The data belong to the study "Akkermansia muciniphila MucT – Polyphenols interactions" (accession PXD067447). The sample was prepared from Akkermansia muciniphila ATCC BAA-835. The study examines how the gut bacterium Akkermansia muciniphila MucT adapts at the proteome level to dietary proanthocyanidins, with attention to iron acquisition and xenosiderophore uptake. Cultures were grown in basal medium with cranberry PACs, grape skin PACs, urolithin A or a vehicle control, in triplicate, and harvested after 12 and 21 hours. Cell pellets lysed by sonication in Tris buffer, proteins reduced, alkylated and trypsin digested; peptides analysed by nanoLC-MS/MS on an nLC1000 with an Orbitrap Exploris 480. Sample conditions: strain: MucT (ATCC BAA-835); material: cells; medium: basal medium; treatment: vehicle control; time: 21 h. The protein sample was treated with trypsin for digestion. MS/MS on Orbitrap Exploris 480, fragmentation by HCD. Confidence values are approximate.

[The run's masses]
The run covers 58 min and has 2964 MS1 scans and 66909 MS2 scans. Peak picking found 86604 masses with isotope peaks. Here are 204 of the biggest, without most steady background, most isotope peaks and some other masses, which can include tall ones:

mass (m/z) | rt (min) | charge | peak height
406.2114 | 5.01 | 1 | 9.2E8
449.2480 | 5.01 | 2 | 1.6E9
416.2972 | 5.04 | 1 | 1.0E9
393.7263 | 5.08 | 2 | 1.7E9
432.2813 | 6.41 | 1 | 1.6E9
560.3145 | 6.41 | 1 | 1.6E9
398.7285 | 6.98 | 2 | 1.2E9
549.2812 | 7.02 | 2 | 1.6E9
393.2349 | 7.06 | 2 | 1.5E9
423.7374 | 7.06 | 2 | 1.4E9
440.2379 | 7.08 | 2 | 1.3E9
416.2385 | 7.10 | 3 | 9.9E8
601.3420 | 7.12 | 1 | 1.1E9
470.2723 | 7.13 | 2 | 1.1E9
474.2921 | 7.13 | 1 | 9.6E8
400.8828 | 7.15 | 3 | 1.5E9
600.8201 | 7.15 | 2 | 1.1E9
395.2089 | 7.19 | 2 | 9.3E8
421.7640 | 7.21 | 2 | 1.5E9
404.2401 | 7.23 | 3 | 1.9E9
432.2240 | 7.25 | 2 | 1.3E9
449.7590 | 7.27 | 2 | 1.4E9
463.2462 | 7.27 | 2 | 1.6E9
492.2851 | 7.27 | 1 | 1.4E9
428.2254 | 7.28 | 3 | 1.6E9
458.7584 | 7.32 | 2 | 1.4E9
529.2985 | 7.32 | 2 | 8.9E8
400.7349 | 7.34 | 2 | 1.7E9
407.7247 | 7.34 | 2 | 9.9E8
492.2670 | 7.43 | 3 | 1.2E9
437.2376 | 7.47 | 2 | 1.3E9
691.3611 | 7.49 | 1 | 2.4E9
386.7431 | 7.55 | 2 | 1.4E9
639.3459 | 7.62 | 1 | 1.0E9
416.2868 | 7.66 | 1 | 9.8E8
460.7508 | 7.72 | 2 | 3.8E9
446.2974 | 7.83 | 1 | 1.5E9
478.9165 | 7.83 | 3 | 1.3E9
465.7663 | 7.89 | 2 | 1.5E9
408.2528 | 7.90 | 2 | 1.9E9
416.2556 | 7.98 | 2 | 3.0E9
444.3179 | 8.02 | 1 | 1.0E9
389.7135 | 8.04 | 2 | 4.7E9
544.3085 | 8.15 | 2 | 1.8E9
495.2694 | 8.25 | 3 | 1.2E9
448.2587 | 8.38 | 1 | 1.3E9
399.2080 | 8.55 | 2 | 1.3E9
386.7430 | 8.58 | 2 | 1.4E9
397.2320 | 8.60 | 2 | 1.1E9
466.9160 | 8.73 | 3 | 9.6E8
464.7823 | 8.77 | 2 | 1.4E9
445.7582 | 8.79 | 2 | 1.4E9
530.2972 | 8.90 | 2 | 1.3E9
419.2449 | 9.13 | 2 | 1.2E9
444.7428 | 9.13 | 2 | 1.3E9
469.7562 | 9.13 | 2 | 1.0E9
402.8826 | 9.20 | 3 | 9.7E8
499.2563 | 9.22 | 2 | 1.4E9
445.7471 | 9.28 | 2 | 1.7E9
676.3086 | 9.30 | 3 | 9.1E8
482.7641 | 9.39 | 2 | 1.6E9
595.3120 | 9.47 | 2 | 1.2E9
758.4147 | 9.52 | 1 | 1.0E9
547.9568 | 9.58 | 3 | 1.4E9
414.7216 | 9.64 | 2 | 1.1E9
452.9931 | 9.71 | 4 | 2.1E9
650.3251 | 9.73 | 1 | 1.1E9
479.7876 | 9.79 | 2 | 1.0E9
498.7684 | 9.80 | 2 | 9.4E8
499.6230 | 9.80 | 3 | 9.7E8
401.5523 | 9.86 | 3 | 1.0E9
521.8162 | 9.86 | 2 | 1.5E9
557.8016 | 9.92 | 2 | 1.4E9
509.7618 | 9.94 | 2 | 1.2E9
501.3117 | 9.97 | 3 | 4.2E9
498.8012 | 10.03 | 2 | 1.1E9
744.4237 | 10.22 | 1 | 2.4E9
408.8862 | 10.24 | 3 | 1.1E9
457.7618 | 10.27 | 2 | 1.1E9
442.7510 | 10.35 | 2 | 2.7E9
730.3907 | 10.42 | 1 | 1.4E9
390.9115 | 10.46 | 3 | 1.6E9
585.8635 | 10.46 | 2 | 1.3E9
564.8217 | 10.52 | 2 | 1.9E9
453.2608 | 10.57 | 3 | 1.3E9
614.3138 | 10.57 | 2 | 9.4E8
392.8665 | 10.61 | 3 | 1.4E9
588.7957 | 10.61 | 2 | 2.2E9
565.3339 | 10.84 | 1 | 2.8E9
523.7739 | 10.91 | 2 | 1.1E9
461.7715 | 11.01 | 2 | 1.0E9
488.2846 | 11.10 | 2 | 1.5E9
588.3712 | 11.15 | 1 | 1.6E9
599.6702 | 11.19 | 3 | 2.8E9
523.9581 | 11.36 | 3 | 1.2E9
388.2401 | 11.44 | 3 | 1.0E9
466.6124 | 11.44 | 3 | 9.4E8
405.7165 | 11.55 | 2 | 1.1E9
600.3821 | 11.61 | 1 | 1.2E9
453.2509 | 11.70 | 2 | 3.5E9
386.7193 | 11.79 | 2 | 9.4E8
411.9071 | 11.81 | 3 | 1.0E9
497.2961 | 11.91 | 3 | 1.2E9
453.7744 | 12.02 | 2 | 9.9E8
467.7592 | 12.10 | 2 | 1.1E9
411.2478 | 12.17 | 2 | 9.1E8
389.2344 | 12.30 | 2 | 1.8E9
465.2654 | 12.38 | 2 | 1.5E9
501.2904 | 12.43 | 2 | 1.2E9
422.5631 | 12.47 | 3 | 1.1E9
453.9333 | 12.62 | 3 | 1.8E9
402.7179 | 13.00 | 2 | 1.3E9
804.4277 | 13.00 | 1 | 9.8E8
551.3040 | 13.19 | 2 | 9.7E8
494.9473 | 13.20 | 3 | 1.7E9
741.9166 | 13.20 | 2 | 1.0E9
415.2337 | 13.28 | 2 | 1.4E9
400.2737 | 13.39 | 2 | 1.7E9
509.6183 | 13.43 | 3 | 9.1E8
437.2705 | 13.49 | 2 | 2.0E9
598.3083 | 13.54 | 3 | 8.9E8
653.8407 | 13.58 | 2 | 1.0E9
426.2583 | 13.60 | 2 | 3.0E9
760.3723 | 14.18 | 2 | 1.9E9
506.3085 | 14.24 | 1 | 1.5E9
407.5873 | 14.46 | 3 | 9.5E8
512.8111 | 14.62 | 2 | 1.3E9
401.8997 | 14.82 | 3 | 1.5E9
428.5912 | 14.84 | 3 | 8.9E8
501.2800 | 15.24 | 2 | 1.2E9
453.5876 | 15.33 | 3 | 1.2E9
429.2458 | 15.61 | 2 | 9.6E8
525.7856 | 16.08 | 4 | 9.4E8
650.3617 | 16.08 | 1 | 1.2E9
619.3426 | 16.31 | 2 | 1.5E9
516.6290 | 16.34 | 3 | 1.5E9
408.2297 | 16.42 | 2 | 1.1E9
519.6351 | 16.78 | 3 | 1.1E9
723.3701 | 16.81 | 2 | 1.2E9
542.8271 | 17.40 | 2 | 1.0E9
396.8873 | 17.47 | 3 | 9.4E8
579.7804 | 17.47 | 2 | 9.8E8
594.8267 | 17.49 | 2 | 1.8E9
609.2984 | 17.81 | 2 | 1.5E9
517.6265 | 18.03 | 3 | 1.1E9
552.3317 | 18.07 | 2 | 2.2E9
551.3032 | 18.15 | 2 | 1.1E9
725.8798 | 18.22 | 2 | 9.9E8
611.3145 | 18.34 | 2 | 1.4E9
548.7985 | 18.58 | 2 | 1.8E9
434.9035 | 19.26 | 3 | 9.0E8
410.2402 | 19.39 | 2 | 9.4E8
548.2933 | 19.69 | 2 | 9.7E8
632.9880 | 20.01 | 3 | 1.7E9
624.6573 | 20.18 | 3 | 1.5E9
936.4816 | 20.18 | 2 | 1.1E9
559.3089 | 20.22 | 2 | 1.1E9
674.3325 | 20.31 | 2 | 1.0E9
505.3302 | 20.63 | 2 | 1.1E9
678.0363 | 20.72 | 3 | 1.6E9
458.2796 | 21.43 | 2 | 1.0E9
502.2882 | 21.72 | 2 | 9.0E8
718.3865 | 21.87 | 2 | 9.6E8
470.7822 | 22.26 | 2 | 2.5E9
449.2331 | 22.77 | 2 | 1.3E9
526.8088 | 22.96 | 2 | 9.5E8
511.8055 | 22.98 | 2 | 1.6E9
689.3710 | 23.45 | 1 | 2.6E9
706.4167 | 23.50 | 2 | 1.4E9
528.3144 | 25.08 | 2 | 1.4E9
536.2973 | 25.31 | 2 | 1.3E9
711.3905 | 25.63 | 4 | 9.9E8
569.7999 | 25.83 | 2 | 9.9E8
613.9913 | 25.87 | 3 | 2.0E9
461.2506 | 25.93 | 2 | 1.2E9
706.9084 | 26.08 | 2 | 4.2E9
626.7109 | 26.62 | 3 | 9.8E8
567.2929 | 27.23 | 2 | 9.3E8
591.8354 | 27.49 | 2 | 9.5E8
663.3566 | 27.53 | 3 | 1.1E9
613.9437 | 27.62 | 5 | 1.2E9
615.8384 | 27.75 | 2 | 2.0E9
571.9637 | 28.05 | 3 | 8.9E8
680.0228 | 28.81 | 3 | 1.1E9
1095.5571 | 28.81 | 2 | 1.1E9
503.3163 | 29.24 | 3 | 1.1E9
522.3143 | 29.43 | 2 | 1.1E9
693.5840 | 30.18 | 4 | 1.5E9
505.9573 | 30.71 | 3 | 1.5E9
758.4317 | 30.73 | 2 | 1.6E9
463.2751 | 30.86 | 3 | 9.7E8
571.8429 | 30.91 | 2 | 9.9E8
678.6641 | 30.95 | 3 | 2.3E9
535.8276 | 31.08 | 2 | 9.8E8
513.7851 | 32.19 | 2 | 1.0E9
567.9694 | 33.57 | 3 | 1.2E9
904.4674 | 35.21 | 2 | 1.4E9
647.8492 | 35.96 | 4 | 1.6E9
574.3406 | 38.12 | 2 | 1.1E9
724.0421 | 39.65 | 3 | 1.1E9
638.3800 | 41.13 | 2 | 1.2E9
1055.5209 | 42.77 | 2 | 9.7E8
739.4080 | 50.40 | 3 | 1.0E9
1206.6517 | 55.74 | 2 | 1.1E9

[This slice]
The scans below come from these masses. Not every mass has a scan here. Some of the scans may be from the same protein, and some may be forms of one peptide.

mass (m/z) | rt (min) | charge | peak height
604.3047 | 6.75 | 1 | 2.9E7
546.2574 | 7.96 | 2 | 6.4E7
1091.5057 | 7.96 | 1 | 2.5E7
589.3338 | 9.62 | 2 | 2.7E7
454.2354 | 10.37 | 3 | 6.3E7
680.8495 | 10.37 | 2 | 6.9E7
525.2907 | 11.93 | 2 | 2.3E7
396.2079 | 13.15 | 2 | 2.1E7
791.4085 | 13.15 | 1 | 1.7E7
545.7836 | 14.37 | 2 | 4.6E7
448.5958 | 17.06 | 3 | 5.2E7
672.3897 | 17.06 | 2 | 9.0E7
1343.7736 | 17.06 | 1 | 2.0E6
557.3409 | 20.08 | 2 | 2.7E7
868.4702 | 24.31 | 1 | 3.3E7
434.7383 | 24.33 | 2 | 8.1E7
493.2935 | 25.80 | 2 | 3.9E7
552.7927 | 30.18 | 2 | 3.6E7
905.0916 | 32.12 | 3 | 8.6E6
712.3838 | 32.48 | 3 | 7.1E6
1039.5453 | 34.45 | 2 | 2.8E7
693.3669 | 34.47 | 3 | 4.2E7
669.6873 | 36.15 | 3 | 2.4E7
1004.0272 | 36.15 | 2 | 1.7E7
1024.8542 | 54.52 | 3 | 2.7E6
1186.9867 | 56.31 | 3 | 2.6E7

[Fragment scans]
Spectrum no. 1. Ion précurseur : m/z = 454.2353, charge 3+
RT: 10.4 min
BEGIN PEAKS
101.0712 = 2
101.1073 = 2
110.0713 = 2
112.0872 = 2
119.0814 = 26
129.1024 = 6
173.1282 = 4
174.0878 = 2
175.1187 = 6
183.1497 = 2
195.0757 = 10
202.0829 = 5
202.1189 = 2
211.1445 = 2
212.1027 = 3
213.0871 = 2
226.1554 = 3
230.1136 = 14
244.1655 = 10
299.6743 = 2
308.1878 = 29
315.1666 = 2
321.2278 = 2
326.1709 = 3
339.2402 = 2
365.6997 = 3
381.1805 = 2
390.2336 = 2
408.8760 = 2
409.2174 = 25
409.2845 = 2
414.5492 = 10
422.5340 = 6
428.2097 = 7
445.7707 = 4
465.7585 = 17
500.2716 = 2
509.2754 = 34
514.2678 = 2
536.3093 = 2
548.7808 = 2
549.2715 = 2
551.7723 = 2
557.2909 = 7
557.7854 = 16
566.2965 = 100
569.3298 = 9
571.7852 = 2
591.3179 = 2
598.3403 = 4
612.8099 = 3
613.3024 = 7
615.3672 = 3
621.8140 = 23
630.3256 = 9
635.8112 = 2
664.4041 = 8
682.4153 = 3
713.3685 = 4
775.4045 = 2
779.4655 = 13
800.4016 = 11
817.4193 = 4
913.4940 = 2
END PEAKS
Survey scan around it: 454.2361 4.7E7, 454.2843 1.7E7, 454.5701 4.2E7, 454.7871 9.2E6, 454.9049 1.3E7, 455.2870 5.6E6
Peptide call: TQNSLSDNGRLR
Est. probability: 0.99
Matched peaks:
Imm-Q 101.0712
Imm-R-NH3 112.0872
int. NS-CO 174.0878
y1 175.1187
int. NS 202.0829
a2 202.1189
b2-H2O 212.1027
b2-NH3 213.0871
b2 230.1136
y5-NH3++ 299.6743
y5++ 308.1878
int. NSL 315.1666
y6++ 365.6997
y7++ 409.2174
y8++ 465.7585
y9-H2O++ 500.2716
y9++ 509.2754
y10-H2O++ 557.2909
y10-NH3++ 557.7854
y10++ 566.2965
y5-NH3 598.3403
y5 615.3672
y11-NH3++ 621.8140
y11++ 630.3256
y6-NH3 713.3685
y7-NH3 800.4016
y7 817.4193
Probable co-eluting peptide: KPLPVEPK, charge 2, m/z 454.28; its peaks: b2 226.1554, y2 244.1655, b3 339.2402, y5 569.3298, b6 664.4041, y6 682.4153, y7 779.4655

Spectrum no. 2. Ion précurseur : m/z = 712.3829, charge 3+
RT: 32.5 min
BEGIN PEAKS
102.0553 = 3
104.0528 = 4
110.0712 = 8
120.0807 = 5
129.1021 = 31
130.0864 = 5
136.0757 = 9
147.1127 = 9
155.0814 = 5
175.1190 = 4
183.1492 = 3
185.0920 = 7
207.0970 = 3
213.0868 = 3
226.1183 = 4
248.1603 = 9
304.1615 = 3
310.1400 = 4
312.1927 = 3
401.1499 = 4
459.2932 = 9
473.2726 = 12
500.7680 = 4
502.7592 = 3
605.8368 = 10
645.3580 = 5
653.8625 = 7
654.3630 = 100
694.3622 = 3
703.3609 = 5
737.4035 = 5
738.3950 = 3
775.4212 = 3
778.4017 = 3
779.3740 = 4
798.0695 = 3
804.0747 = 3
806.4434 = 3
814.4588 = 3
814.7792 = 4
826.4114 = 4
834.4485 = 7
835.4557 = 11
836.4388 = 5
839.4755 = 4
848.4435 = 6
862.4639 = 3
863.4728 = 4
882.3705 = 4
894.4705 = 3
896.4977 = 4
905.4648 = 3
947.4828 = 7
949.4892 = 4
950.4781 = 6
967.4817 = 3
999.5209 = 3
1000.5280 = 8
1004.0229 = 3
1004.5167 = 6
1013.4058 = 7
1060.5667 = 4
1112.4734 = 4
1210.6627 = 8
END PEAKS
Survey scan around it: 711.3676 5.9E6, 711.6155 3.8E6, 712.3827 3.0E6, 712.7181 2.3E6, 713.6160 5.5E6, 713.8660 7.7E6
Peptide call: KLAQFEASRLTDLPICMAK
Est. probability: 0.85
Matched peaks:
Imm-E 102.0553
Imm-M 104.0528
Imm-F 120.0807
y1-H2O 129.1021
y1-NH3 130.0864
y1 147.1127
b13++ 737.4035
y7 775.4212
y17++ 947.4828
y18++ 1004.0229

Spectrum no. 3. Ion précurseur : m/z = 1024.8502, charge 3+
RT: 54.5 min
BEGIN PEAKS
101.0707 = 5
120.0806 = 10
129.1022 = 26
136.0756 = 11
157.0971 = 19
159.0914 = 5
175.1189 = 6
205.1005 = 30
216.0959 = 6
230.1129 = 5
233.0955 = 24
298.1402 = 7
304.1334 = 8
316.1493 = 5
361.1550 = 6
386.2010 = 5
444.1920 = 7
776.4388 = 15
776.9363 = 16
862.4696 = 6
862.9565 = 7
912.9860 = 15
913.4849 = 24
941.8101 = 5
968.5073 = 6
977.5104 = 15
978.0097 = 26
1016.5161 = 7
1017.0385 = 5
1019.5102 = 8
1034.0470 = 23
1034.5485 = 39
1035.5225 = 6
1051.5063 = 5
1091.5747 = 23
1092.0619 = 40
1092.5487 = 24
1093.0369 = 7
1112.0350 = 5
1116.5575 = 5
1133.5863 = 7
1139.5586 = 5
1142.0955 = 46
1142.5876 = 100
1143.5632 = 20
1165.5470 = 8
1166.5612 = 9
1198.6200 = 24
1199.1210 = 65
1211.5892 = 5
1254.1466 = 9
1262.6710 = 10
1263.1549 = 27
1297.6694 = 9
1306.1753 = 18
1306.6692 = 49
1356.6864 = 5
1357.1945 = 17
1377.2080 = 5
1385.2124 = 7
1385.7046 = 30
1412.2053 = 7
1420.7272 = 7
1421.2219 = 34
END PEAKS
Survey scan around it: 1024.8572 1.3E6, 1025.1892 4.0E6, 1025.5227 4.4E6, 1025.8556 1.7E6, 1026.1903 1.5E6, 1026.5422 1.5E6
Peptide call: TMAGTSQLTDLETGDFSEFILNRLGLSR
Est. probability: 0.99
Matched peaks:
Imm-Q 101.0707
Imm-F 120.0806
y1 175.1189
a2 205.1005
int. AGT 230.1129
b2 233.0955
b3 304.1334
b4 361.1550
b5-H2O 444.1920
y13++ 776.4388
y13++ isotope 776.9363
y15++ 862.4696
y16++ 912.9860
y16++ isotope 913.4849
y17-H2O++ 968.5073
y17++ 977.5104
y17++ isotope 978.0097
y18++ 1034.0470
y18++ isotope 1034.5485
y19++ 1091.5747
y20-NH3++ 1133.5863
y20++ 1142.0955
y20++ isotope 1142.5876
y21++ 1198.6200
y21++ isotope 1199.1210
y22-NH3++ 1254.1466
y22++ 1262.6710
y23-NH3++ 1297.6694
y23++ 1306.1753
y23++ isotope 1306.6692
y24++ 1356.6864
y25++ 1385.2124
y26-NH3++ 1412.2053
y26++ 1420.7272

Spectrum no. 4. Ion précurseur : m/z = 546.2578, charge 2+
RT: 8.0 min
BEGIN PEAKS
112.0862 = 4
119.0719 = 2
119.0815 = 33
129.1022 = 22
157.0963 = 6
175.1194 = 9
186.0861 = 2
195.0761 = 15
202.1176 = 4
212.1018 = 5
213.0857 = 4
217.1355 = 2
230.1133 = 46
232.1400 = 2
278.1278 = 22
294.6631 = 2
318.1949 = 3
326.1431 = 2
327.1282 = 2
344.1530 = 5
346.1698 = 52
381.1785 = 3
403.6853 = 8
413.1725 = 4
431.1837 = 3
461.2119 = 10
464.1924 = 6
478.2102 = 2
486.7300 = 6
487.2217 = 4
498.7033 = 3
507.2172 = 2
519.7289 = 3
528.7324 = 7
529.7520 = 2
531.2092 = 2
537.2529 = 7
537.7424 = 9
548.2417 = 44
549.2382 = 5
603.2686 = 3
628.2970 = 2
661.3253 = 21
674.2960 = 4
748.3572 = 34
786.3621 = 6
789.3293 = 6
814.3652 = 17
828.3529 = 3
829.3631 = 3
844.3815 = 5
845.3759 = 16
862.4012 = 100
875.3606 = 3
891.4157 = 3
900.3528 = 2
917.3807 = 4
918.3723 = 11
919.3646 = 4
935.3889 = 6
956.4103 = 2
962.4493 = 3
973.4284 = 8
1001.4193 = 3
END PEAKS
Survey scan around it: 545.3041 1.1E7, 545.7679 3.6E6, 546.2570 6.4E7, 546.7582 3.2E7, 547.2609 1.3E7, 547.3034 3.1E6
Relative to scan 1, this peptide measures about 269.18 Da lighter. The peaks in common include scan 1's b2 and y1. Shifted by that mass: scan 1's y7 to 548.2417 (y5 here).
Peptide call: TQNSLSDNGR
Est. probability: 0.99
Matched peaks:
Imm-R-NH3 112.0862
y1 175.1194
a2 202.1176
b2-H2O 212.1018
b2-NH3 213.0857
b2 230.1133
y2 232.1400
b3-H2O 326.1431
b3-NH3 327.1282
b3 344.1530
b4-H2O 413.1725
b4 431.1837
y4 461.2119
y9-H2O++ 486.7300
y9-NH3++ 487.2217
y5-NH3 531.2092
precursor-H2O++ 537.2529
precursor-NH3++ 537.7424
y5 548.2417
y6 661.3253
y7 748.3572
y8-H2O 844.3815
y8-NH3 845.3759
y8 862.4012
y9-NH3 973.4284

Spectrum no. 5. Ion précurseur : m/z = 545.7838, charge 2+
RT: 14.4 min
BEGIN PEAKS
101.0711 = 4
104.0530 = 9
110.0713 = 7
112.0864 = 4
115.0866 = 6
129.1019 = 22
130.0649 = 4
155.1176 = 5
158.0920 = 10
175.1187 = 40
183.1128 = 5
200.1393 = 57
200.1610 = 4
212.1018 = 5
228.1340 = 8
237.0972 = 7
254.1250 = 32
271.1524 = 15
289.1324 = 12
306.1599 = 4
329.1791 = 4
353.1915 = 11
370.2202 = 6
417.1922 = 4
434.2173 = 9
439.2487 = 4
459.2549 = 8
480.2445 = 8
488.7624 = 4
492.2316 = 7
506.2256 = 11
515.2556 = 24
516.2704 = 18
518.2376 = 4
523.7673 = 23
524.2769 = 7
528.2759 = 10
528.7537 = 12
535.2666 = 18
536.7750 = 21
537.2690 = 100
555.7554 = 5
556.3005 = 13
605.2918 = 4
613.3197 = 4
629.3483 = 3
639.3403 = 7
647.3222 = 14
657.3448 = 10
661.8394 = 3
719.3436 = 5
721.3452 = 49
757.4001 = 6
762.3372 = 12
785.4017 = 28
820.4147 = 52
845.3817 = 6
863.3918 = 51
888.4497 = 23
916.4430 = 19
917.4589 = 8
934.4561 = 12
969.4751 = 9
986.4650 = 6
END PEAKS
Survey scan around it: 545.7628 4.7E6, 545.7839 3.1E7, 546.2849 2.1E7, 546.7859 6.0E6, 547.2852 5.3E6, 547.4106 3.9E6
Peptide call: NRVWTQMR
Est. probability: 0.99
Matched peaks:
Imm-Q 101.0711
Imm-M 104.0530
Imm-R-NH3 112.0864
y1-NH3 158.0920
y1 175.1187
b2-NH3 254.1250
b2 271.1524
y2-NH3 289.1324
y2 306.1599
b5++ 329.1791
b3-NH3 353.1915
b3 370.2202
y3-NH3 417.1922
y3 434.2173
y7-NH3++ 480.2445
y7++ 488.7624
y4-NH3 518.2376
y4 535.2666
precursor-H2O++ 536.7750
precursor-NH3++ 537.2690
b4 556.3005
a5 629.3483
b5-H2O 639.3403
b5 657.3448
y5 721.3452
b6 785.4017
y6 820.4147
a7 888.4497
b7 916.4430

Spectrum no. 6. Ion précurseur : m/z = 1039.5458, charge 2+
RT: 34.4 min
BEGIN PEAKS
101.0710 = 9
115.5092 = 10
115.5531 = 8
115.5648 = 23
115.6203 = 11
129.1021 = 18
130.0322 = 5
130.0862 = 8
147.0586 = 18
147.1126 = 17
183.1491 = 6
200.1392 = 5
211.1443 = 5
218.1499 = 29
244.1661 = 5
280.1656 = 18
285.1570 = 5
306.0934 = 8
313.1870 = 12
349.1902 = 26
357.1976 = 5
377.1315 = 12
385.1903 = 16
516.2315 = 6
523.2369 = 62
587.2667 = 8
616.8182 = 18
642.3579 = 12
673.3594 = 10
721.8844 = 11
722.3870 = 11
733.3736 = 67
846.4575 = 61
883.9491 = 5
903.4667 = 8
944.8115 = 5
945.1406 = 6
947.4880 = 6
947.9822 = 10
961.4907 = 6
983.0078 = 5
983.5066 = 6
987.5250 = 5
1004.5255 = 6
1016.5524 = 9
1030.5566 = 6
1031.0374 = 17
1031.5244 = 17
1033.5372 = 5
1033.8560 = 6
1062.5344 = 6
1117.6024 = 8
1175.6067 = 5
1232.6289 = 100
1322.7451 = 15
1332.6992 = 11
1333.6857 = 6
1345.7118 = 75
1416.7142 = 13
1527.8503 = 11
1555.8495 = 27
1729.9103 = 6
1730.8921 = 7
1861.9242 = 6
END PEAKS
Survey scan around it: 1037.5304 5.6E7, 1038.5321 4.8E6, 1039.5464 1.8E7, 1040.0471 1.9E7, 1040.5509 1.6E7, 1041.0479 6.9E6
Peptide call: LAQFEASRLTDLPIC[+71.0371]MAK
Est. probability: 0.90
Matched peaks:
Imm-Q 101.0710
y1-H2O 129.1021
y1-NH3 130.0862
y1 147.1126
int. LP-CO 183.1491
y2-H2O 200.1392
int. LP 211.1443
y2 218.1499
int. C[+71.0371]M 306.0934
b3 313.1870
y3 349.1902
int. C[+71.0371]MA 377.1315
int. PIC[+71.0371] 385.1903
int. PIC[+71.0371]M 516.2315
y4 523.2369
int. PIC[+71.0371]MA 587.2667
b11++ 616.8182
b12++ 673.3594
b13++ 721.8844
b13++ isotope 722.3870
y6 733.3736
y7 846.4575
b8 903.4667
y16++ 947.4880
y16++ isotope 947.9822
y8 961.4907
y17++ 983.0078
y17++ isotope 983.5066
b9 1016.5524
precursor-NH3++ 1031.0374
y9 1062.5344
b10 1117.6024
y10 1175.6067
b11 1232.6289
b12 1345.7118
a14 1527.8503
b14 1555.8495

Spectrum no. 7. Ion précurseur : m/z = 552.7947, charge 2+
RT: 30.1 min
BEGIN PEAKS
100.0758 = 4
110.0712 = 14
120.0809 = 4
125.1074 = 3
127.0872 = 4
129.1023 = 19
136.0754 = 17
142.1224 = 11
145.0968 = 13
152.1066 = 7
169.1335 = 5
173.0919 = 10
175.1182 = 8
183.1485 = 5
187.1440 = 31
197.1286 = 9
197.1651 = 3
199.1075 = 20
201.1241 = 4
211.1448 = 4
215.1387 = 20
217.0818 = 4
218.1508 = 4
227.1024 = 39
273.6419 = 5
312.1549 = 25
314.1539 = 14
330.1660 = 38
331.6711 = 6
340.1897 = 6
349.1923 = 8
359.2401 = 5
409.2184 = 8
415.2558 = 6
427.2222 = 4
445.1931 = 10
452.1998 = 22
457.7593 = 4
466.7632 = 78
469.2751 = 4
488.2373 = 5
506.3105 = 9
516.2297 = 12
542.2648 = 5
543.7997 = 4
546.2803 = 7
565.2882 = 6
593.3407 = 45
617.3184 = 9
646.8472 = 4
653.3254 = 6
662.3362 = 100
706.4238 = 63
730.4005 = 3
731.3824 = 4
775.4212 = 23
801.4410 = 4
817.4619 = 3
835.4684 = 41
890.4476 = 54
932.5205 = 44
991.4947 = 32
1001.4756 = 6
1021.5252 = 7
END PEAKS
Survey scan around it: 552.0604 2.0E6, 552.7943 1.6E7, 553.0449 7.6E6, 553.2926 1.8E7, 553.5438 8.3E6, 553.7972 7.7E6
Peptide call: LTDLPICMAK
Est. probability: 0.99
Matched peaks:
y1-H2O 129.1023
a2 187.1440
b2-H2O 197.1286
y2-NH3 201.1241
b2 215.1387
y2 218.1508
b3-H2O 312.1549
int. PIC 314.1539
b3 330.1660
y6++ 331.6711
y3 349.1923
int. TDLP 427.2222
int. PICM 445.1931
y4 452.1998
int. PICMA 516.2297
y5 565.2882
y6 662.3362
y7 775.4212
y8 890.4476
y9 991.4947

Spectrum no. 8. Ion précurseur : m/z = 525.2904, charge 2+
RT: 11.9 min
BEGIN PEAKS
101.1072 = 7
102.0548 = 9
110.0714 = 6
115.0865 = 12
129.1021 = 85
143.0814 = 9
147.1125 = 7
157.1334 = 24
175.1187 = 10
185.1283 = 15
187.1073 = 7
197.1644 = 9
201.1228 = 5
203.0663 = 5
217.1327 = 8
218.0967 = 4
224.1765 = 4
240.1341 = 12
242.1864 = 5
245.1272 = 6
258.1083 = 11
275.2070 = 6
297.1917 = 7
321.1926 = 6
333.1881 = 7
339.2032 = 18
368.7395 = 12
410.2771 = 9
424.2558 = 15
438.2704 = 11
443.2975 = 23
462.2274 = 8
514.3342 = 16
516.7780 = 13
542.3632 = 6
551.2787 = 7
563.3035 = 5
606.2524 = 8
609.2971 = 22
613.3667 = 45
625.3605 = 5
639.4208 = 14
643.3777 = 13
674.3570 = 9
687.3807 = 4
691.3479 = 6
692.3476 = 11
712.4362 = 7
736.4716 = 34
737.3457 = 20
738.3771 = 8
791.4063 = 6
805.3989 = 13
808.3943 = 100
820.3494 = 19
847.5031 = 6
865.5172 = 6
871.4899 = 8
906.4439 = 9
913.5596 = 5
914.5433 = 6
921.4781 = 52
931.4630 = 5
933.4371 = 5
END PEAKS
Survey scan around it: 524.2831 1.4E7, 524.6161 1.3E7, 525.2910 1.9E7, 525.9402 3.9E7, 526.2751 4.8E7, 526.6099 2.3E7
Peptide call: KLAQFEASR
Est. probability: 0.99
Matched peaks:
a1 101.1072
Imm-E 102.0548
y1 175.1187
b2-H2O 224.1765
b2 242.1864
y2-NH3 245.1272
y3 333.1881
b4-NH3 424.2558
y4 462.2274
precursor-NH3++ 516.7780
y5 609.2971
y7 808.3943
y8 921.4781
Probable co-eluting peptide: AIEPPPGIKK, charge 2, m/z 525.32; its peaks: y1 147.1125, b2 185.1283, y2 275.2070, y5 542.3632, y6 639.4208, y7 736.4716, y8 865.5172

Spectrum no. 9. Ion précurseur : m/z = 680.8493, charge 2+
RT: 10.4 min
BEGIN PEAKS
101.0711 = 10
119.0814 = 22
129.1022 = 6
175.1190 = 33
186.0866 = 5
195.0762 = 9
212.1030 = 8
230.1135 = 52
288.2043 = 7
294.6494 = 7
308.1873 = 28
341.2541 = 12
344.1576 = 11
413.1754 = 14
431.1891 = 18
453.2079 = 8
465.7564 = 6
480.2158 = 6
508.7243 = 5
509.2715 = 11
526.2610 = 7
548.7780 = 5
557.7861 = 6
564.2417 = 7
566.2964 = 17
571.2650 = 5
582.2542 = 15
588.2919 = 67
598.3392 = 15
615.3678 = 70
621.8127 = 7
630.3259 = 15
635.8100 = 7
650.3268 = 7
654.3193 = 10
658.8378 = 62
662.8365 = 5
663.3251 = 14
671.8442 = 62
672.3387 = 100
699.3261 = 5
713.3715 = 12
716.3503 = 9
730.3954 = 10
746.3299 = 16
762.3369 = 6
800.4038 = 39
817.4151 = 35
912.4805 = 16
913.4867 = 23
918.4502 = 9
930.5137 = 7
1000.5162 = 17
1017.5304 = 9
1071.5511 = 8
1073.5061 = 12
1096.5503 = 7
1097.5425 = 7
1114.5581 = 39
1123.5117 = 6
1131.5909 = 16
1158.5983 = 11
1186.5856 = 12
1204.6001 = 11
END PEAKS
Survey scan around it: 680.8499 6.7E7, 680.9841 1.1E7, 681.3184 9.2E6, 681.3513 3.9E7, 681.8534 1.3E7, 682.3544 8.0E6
Same neutral mass as scan 1, at another charge and at about the same time. The peaks in common include that scan's b2, y1, y5, y7, y8++, y9++, y10++ and y11++.
Peptide call: TQNSLSDNGRLR
Est. probability: 0.99
Matched peaks:
Imm-Q 101.0711
y1 175.1190
b2-H2O 212.1030
b2 230.1135
y2 288.2043
b3 344.1576
b4-H2O 413.1754
b4 431.1891
y8++ 465.7564
y9++ 509.2715
b5-H2O 526.2610
y10-NH3++ 557.7861
y10++ 566.2964
y5-NH3 598.3392
y5 615.3678
y11-NH3++ 621.8127
y11++ 630.3259
precursor-H2O++ 671.8442
precursor-NH3++ 672.3387
y6-NH3 713.3715
y6 730.3954
b7 746.3299
y7-NH3 800.4038
y7 817.4151
y8-NH3 913.4867
y8 930.5137
y9-NH3 1000.5162
y9 1017.5304
b10 1073.5061
y10-NH3 1114.5581
y10 1131.5909
b11 1186.5856
Probable co-eluting peptide: EVSHEPTQSGATTQPQMGR, charge 3, m/z 680.98; its peaks: b4 453.2079, b5 582.2542, y5 588.2919, y6 716.3503, y8 918.4502

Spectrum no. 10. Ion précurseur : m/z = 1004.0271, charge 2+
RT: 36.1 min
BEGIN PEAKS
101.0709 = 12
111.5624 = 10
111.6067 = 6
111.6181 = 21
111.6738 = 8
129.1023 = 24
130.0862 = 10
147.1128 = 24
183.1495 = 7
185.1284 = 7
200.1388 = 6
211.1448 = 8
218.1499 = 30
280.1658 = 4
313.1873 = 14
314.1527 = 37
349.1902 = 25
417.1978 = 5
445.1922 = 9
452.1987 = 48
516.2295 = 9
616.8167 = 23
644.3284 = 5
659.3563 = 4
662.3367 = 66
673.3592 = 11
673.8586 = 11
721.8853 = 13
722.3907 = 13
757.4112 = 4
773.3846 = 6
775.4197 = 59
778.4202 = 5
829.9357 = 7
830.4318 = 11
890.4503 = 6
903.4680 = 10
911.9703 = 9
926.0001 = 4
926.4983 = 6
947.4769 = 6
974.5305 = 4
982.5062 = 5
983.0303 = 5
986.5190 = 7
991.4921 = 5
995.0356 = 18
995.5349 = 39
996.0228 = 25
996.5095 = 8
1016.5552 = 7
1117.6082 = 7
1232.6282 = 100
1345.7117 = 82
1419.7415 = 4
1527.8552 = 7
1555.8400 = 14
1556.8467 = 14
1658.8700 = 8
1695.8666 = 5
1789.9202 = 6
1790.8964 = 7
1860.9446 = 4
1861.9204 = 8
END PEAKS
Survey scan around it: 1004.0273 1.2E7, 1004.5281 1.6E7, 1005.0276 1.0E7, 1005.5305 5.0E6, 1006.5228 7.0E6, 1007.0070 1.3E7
Against scan 6, this peptide measures about 71.04 Da lighter. The peaks in common include scan 6's b11++, b12, b12++, b13++, b14, y1, y2 and y3. Shifted by that mass: scan 6's y4 to 452.1987, y6 to 662.3367, y7 to 775.4197, y8 to 890.4503, y9 to 991.4921.
Peptide call: LAQFEASRLTDLPICMAK
Est. probability: 0.99
Matched peaks:
Imm-Q 101.0709
y1-H2O 129.1023
y1-NH3 130.0862
y1 147.1128
int. LP-CO 183.1495
b2 185.1284
y2-H2O 200.1388
int. LP 211.1448
y2 218.1499
b3 313.1873
int. PIC 314.1527
y3 349.1902
int. PICM 445.1922
y4 452.1987
int. PICMA 516.2295
b11++ 616.8167
y6 662.3367
b12++ 673.3592
b12++ isotope 673.8586
b13++ 721.8853
b13++ isotope 722.3907
y7 775.4197
b14++ 778.4202
b15++ 829.9357
b15++ isotope 830.4318
y8 890.4503
b8 903.4680
y16++ 911.9703
y17++ 947.4769
y9 991.4921
b9 1016.5552
b10 1117.6082
b11 1232.6282
b12 1345.7117
a14 1527.8552
b14 1555.8400
b14 isotope 1556.8467
b15 1658.8700
b17 1860.9446

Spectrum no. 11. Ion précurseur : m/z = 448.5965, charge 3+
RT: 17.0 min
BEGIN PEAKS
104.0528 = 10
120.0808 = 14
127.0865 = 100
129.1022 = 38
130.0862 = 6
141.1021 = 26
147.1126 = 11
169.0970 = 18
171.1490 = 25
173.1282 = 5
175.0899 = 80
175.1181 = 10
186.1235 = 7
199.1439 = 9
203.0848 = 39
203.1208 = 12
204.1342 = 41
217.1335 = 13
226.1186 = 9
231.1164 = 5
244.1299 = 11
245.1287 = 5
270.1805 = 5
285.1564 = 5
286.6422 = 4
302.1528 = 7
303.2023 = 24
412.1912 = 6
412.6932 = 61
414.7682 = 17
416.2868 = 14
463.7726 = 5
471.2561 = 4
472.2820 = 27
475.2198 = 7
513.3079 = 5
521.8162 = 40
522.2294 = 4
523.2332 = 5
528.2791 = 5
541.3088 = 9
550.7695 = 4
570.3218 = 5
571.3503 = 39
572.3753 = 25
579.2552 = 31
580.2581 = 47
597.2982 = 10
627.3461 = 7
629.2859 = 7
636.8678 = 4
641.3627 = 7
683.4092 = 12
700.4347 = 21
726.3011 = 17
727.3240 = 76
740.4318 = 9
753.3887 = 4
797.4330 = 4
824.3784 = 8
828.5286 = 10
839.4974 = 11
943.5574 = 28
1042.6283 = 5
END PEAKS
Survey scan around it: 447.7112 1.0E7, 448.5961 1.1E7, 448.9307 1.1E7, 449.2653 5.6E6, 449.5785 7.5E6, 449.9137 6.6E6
Peptide call: AMVVDKQGVIVGK
Est. probability: 0.99
Matched peaks:
Imm-M 104.0528
y1-H2O 129.1022
y1-NH3 130.0862
y1 147.1126
int. VV-CO 171.1490
a2 175.0899
y2-H2O 186.1235
int. VV 199.1439
b2 203.0848
int. MV-CO 203.1208
y2 204.1342
int. MV 231.1164
int. DK 244.1299
int. GVI 270.1805
int. QGV 285.1564
b3 302.1528
y3 303.2023
y8++ 414.7682
y4 416.2868
y9-NH3++ 463.7726
int. VDKQ 471.2561
y9++ 472.2820
y10-NH3++ 513.3079
y10++ 521.8162
y11++ 571.3503
y6 572.3753
y12++ 636.8678
y7-NH3 683.4092
y7 700.4347
y8 828.5286
y9 943.5574
y10 1042.6283

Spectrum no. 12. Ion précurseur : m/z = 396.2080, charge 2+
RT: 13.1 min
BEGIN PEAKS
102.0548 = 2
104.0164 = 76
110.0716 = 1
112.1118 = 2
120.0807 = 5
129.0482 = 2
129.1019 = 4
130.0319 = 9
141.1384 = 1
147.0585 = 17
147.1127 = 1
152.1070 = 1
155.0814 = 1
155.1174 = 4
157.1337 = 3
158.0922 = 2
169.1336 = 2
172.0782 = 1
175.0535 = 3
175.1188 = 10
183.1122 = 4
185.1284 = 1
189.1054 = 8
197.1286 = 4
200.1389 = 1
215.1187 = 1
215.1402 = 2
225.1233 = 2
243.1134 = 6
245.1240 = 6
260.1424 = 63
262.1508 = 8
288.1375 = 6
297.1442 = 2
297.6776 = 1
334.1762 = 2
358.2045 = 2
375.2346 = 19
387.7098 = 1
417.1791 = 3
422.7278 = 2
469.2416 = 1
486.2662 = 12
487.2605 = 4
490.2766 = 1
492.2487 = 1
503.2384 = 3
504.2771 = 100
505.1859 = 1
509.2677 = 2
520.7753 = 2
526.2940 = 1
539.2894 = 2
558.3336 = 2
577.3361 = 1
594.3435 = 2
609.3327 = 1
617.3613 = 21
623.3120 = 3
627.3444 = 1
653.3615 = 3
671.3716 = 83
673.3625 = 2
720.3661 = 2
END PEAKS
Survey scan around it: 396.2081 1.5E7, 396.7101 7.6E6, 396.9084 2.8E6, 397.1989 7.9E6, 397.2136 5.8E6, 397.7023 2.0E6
Peptide call: ACITVER
Est. probability: 0.85
Matched peaks:
Imm-E 102.0548
a2 147.0585
y1-NH3 158.0922
b2 175.0535
y1 175.1188
int. IT-H2O 197.1286
int. IT 215.1402
a3 260.1424
b3 288.1375
y4-H2O 486.2662
y4 504.2771
y5 617.3613
y6 720.3661

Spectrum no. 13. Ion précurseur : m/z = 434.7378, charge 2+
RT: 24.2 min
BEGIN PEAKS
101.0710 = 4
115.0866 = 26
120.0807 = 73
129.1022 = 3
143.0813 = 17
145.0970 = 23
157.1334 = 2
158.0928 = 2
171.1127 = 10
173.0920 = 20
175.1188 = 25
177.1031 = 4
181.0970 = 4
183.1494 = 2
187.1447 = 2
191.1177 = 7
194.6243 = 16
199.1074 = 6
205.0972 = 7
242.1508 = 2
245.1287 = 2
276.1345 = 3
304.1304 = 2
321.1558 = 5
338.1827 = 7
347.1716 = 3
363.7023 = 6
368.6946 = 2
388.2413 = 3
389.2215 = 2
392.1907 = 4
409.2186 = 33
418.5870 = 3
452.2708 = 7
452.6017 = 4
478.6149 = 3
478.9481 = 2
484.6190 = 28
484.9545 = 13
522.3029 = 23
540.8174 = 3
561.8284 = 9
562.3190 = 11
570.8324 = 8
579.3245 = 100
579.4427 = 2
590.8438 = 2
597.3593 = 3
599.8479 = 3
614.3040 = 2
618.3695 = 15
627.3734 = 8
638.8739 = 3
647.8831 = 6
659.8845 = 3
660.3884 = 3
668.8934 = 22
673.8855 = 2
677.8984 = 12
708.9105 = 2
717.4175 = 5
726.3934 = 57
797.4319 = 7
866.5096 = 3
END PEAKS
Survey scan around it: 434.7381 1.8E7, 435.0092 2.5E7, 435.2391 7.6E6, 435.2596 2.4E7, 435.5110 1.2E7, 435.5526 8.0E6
Peptide call: AAFGIAYR
Est. probability: 0.99
Matched peaks:
a2 115.0866
Imm-F 120.0807
b2 143.0813
y1-NH3 158.0928
int. GI 171.1127
y1 175.1188
int. FG-CO 177.1031
int. FG 205.0972
int. GIA 242.1508
int. AFG 276.1345
y2-NH3 321.1558
y2 338.1827
b4 347.1716
y6++ 363.7023
int. AFGI 389.2215
y3-NH3 392.1907
y3 409.2186
y4 522.3029
y5 579.3245
y6 726.3934
y7 797.4319

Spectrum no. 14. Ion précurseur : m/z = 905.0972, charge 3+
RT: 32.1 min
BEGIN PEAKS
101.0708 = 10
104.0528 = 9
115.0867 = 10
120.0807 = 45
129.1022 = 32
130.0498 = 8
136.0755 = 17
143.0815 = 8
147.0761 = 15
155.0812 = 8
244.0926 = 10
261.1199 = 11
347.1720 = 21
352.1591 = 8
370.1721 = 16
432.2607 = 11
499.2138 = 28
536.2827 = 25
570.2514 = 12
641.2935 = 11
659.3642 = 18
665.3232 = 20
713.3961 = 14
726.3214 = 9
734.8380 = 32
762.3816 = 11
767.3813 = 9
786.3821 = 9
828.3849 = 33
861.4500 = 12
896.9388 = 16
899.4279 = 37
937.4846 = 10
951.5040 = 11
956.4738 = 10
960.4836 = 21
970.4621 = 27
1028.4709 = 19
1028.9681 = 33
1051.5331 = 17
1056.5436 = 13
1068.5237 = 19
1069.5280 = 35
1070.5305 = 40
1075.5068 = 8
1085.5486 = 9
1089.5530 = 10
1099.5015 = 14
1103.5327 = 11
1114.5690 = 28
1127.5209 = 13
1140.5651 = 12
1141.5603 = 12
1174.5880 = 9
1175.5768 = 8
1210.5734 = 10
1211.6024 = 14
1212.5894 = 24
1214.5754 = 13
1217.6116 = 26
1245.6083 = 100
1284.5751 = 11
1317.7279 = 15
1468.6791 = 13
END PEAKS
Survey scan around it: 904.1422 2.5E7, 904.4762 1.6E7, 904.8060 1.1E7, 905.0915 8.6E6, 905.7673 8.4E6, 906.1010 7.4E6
Peptide call: AAFGIAYRTYMPGSQEAAYEKFNQ
Est. probability: 0.99
Matched peaks:
Imm-Q 101.0708
Imm-M 104.0528
a2 115.0867
Imm-F 120.0807
y1-NH3 130.0498
Imm-Y 136.0755
b2 143.0815
y1 147.0761
int. PG 155.0812
y2-NH3 244.0926
y2 261.1199
b4 347.1720
int. PGSQ 370.1721
int. PGSQE 499.2138
y4 536.2827
int. PGSQEA 570.2514
y5 665.3232
y13-NH3++ 726.3214
y13++ 734.8380
y6 828.3849
y7 899.4279
b9 951.5040
y8 970.4621
y9 1099.5015
b10 1114.5690
y19++ 1127.5209
a11 1217.6116
b11 1245.6083
y13 1468.6791

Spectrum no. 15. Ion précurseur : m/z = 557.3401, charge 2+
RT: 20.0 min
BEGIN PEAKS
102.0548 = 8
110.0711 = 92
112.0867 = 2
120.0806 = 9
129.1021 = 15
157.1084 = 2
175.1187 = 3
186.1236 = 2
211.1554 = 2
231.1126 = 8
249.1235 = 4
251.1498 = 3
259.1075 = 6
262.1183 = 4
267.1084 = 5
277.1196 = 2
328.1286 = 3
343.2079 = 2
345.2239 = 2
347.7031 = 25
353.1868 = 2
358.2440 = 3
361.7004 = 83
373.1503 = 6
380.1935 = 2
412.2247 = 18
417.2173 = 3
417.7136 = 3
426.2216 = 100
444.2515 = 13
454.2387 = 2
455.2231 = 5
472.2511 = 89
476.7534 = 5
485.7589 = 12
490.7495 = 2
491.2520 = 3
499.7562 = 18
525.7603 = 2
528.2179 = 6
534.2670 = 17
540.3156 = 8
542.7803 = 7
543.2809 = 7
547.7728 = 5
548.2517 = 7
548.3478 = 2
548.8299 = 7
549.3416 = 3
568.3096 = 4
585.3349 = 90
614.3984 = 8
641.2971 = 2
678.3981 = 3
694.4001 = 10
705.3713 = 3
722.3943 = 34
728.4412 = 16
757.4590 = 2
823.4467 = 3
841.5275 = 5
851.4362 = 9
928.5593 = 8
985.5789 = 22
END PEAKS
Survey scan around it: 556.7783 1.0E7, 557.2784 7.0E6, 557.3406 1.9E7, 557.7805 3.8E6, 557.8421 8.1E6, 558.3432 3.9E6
Peptide call: KGSINGLVLGR
Est. probability: 0.90
Matched peaks:
Imm-R-NH3 112.0867
y1-H2O 157.1084
y1 175.1187
b2 186.1236
y3 345.2239
precursor-NH3++ 548.8299
y6 614.3984
y7 728.4412
y8 841.5275
y9 928.5593
y10 985.5789

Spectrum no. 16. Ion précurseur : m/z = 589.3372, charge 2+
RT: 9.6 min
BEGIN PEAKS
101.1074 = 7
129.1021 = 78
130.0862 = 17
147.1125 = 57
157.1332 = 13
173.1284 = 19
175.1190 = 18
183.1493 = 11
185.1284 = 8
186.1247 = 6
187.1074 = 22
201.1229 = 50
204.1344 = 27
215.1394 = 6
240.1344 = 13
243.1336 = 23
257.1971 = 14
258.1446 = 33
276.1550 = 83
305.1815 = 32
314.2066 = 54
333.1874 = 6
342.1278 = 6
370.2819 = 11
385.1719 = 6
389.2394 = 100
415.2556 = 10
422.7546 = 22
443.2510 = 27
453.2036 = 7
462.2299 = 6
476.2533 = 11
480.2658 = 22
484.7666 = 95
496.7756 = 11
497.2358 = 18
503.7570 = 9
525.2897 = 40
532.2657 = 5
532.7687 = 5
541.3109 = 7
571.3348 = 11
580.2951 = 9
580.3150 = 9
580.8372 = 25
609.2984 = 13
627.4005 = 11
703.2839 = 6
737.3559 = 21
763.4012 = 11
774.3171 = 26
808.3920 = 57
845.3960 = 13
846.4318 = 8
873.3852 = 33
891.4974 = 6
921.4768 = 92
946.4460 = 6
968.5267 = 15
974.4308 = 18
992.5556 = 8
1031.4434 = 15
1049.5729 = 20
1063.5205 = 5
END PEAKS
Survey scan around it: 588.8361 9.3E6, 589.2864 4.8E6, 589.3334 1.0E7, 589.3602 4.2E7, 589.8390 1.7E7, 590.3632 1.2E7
Compared with scan 8, the neutral mass is about 128.09 Da heavier. Shared peaks include that scan's y1, y3, y4, y5, y7 and y8. Moved by the same mass: that scan's b2 to 370.2819 (b3 here).
Peptide call: KKLAQFEASR
Est. probability: 0.99
Matched peaks:
a1 101.1074
y1 175.1190
b2 257.1971
y3 333.1874
b3 370.2819
y4 462.2299
y9++ 525.2897
y5 609.2984
y6 737.3559
y7 808.3920
y8 921.4768
y9 1049.5729

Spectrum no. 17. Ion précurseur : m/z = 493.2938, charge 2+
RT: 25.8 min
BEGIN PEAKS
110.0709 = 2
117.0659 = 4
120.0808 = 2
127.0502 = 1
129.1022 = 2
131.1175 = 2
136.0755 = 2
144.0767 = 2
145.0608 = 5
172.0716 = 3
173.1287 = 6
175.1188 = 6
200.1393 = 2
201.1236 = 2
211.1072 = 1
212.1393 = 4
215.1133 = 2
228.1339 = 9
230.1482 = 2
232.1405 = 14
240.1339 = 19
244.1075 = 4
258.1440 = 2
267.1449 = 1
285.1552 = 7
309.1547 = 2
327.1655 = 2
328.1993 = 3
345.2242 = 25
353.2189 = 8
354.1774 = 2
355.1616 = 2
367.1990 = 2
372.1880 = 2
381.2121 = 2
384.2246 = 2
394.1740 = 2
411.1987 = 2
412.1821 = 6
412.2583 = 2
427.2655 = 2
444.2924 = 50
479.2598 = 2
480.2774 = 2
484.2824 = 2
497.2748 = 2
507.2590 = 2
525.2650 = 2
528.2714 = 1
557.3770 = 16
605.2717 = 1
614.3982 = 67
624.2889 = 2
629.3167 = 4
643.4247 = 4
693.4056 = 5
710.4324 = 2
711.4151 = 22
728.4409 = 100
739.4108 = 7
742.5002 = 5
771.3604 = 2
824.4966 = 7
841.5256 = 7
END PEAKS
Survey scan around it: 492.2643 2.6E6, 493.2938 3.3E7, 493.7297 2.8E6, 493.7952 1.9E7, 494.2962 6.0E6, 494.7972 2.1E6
Against scan 15, this peptide measures about 128.09 Da lighter. The peaks in common include scan 15's y1, y3, y6, y7 and y8.
Peptide call: GSINGLVLGR
Est. probability: 0.99
Matched peaks:
a2 117.0659
b2-H2O 127.0502
int. NG-CO 144.0767
b2 145.0608
int. NG 172.0716
int. SI-CO 173.1287
y1 175.1188
int. IN-CO 200.1393
int. SI 201.1236
y2-NH3 215.1133
int. IN 228.1339
a3 230.1482
y2 232.1405
b3-H2O 240.1339
b3 258.1440
int. ING 285.1552
y3-NH3 328.1993
y3 345.2242
b4-H2O 354.1774
b4-NH3 355.1616
b4 372.1880
int. NGLV 384.2246
b5-H2O 411.1987
b5-NH3 412.1821
y4-NH3 427.2655
y4 444.2924
precursor-H2O++ 484.2824
b6-NH3 525.2650
y5 557.3770
y6 614.3982
y7-NH3 711.4151
y7 728.4409
y8-NH3 824.4966
y8 841.5256

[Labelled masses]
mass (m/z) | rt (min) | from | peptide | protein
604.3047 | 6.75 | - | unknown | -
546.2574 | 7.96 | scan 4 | TQNSLSDNGR | fhs
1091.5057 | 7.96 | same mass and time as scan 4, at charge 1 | TQNSLSDNGR | fhs
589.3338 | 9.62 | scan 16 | KKLAQFEASR | fhs
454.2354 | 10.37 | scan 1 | TQNSLSDNGRLR | fhs
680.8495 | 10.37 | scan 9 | TQNSLSDNGRLR | fhs
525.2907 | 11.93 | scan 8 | KLAQFEASR | fhs
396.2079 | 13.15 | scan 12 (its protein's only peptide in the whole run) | ACITVER | Uncharacterized protein (A0A6N2S653) (rests on one peptide)
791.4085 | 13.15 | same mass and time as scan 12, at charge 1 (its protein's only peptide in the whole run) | ACITVER | Uncharacterized protein (A0A6N2S653) (rests on one peptide)
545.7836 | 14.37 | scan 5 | NRVWTQMR | fucK
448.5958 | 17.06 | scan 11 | AMVVDKQGVIVGK | fucK
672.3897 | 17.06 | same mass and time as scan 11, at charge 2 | AMVVDKQGVIVGK | fucK
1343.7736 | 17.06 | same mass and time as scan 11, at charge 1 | AMVVDKQGVIVGK | fucK
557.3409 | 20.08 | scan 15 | KGSINGLVLGR | fucK
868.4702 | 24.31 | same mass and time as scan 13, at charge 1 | AAFGIAYR | fucK
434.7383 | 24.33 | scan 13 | AAFGIAYR | fucK
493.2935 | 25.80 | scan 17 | GSINGLVLGR | fucK
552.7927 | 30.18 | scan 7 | LTDLPICMAK | fhs
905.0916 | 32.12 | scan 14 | AAFGIAYRTYMPGSQEAAYEKFNQ | fucK
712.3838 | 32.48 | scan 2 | KLAQFEASRLTDLPICMAK | fhs
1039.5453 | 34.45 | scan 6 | LAQFEASRLTDLPIC[+71.0371]MAK | fhs
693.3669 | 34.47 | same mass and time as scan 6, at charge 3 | LAQFEASRLTDLPIC[+71.0371]MAK | fhs
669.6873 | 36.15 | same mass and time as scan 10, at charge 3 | LAQFEASRLTDLPICMAK | fhs
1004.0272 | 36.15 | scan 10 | LAQFEASRLTDLPICMAK | fhs
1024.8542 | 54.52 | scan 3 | TMAGTSQLTDLETGDFSEFILNRLGLSR | fucK
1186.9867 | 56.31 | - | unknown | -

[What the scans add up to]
- Scans 1, 2, 4, 6, 7, 8, 9, 10 and 16: 7 peptides of Formate--tetrahydrofolate ligase (fhs, B2UN63). These scans cover residues 471-502 of its 557 residues.
- Scans 3, 5, 11, 13, 14, 15 and 17: 7 peptides of L-fuculokinase (fucK, B2UN37). These scans cover residues 15-27, 174-201, 350-360, 404-411 and 451-474 of its 474 residues.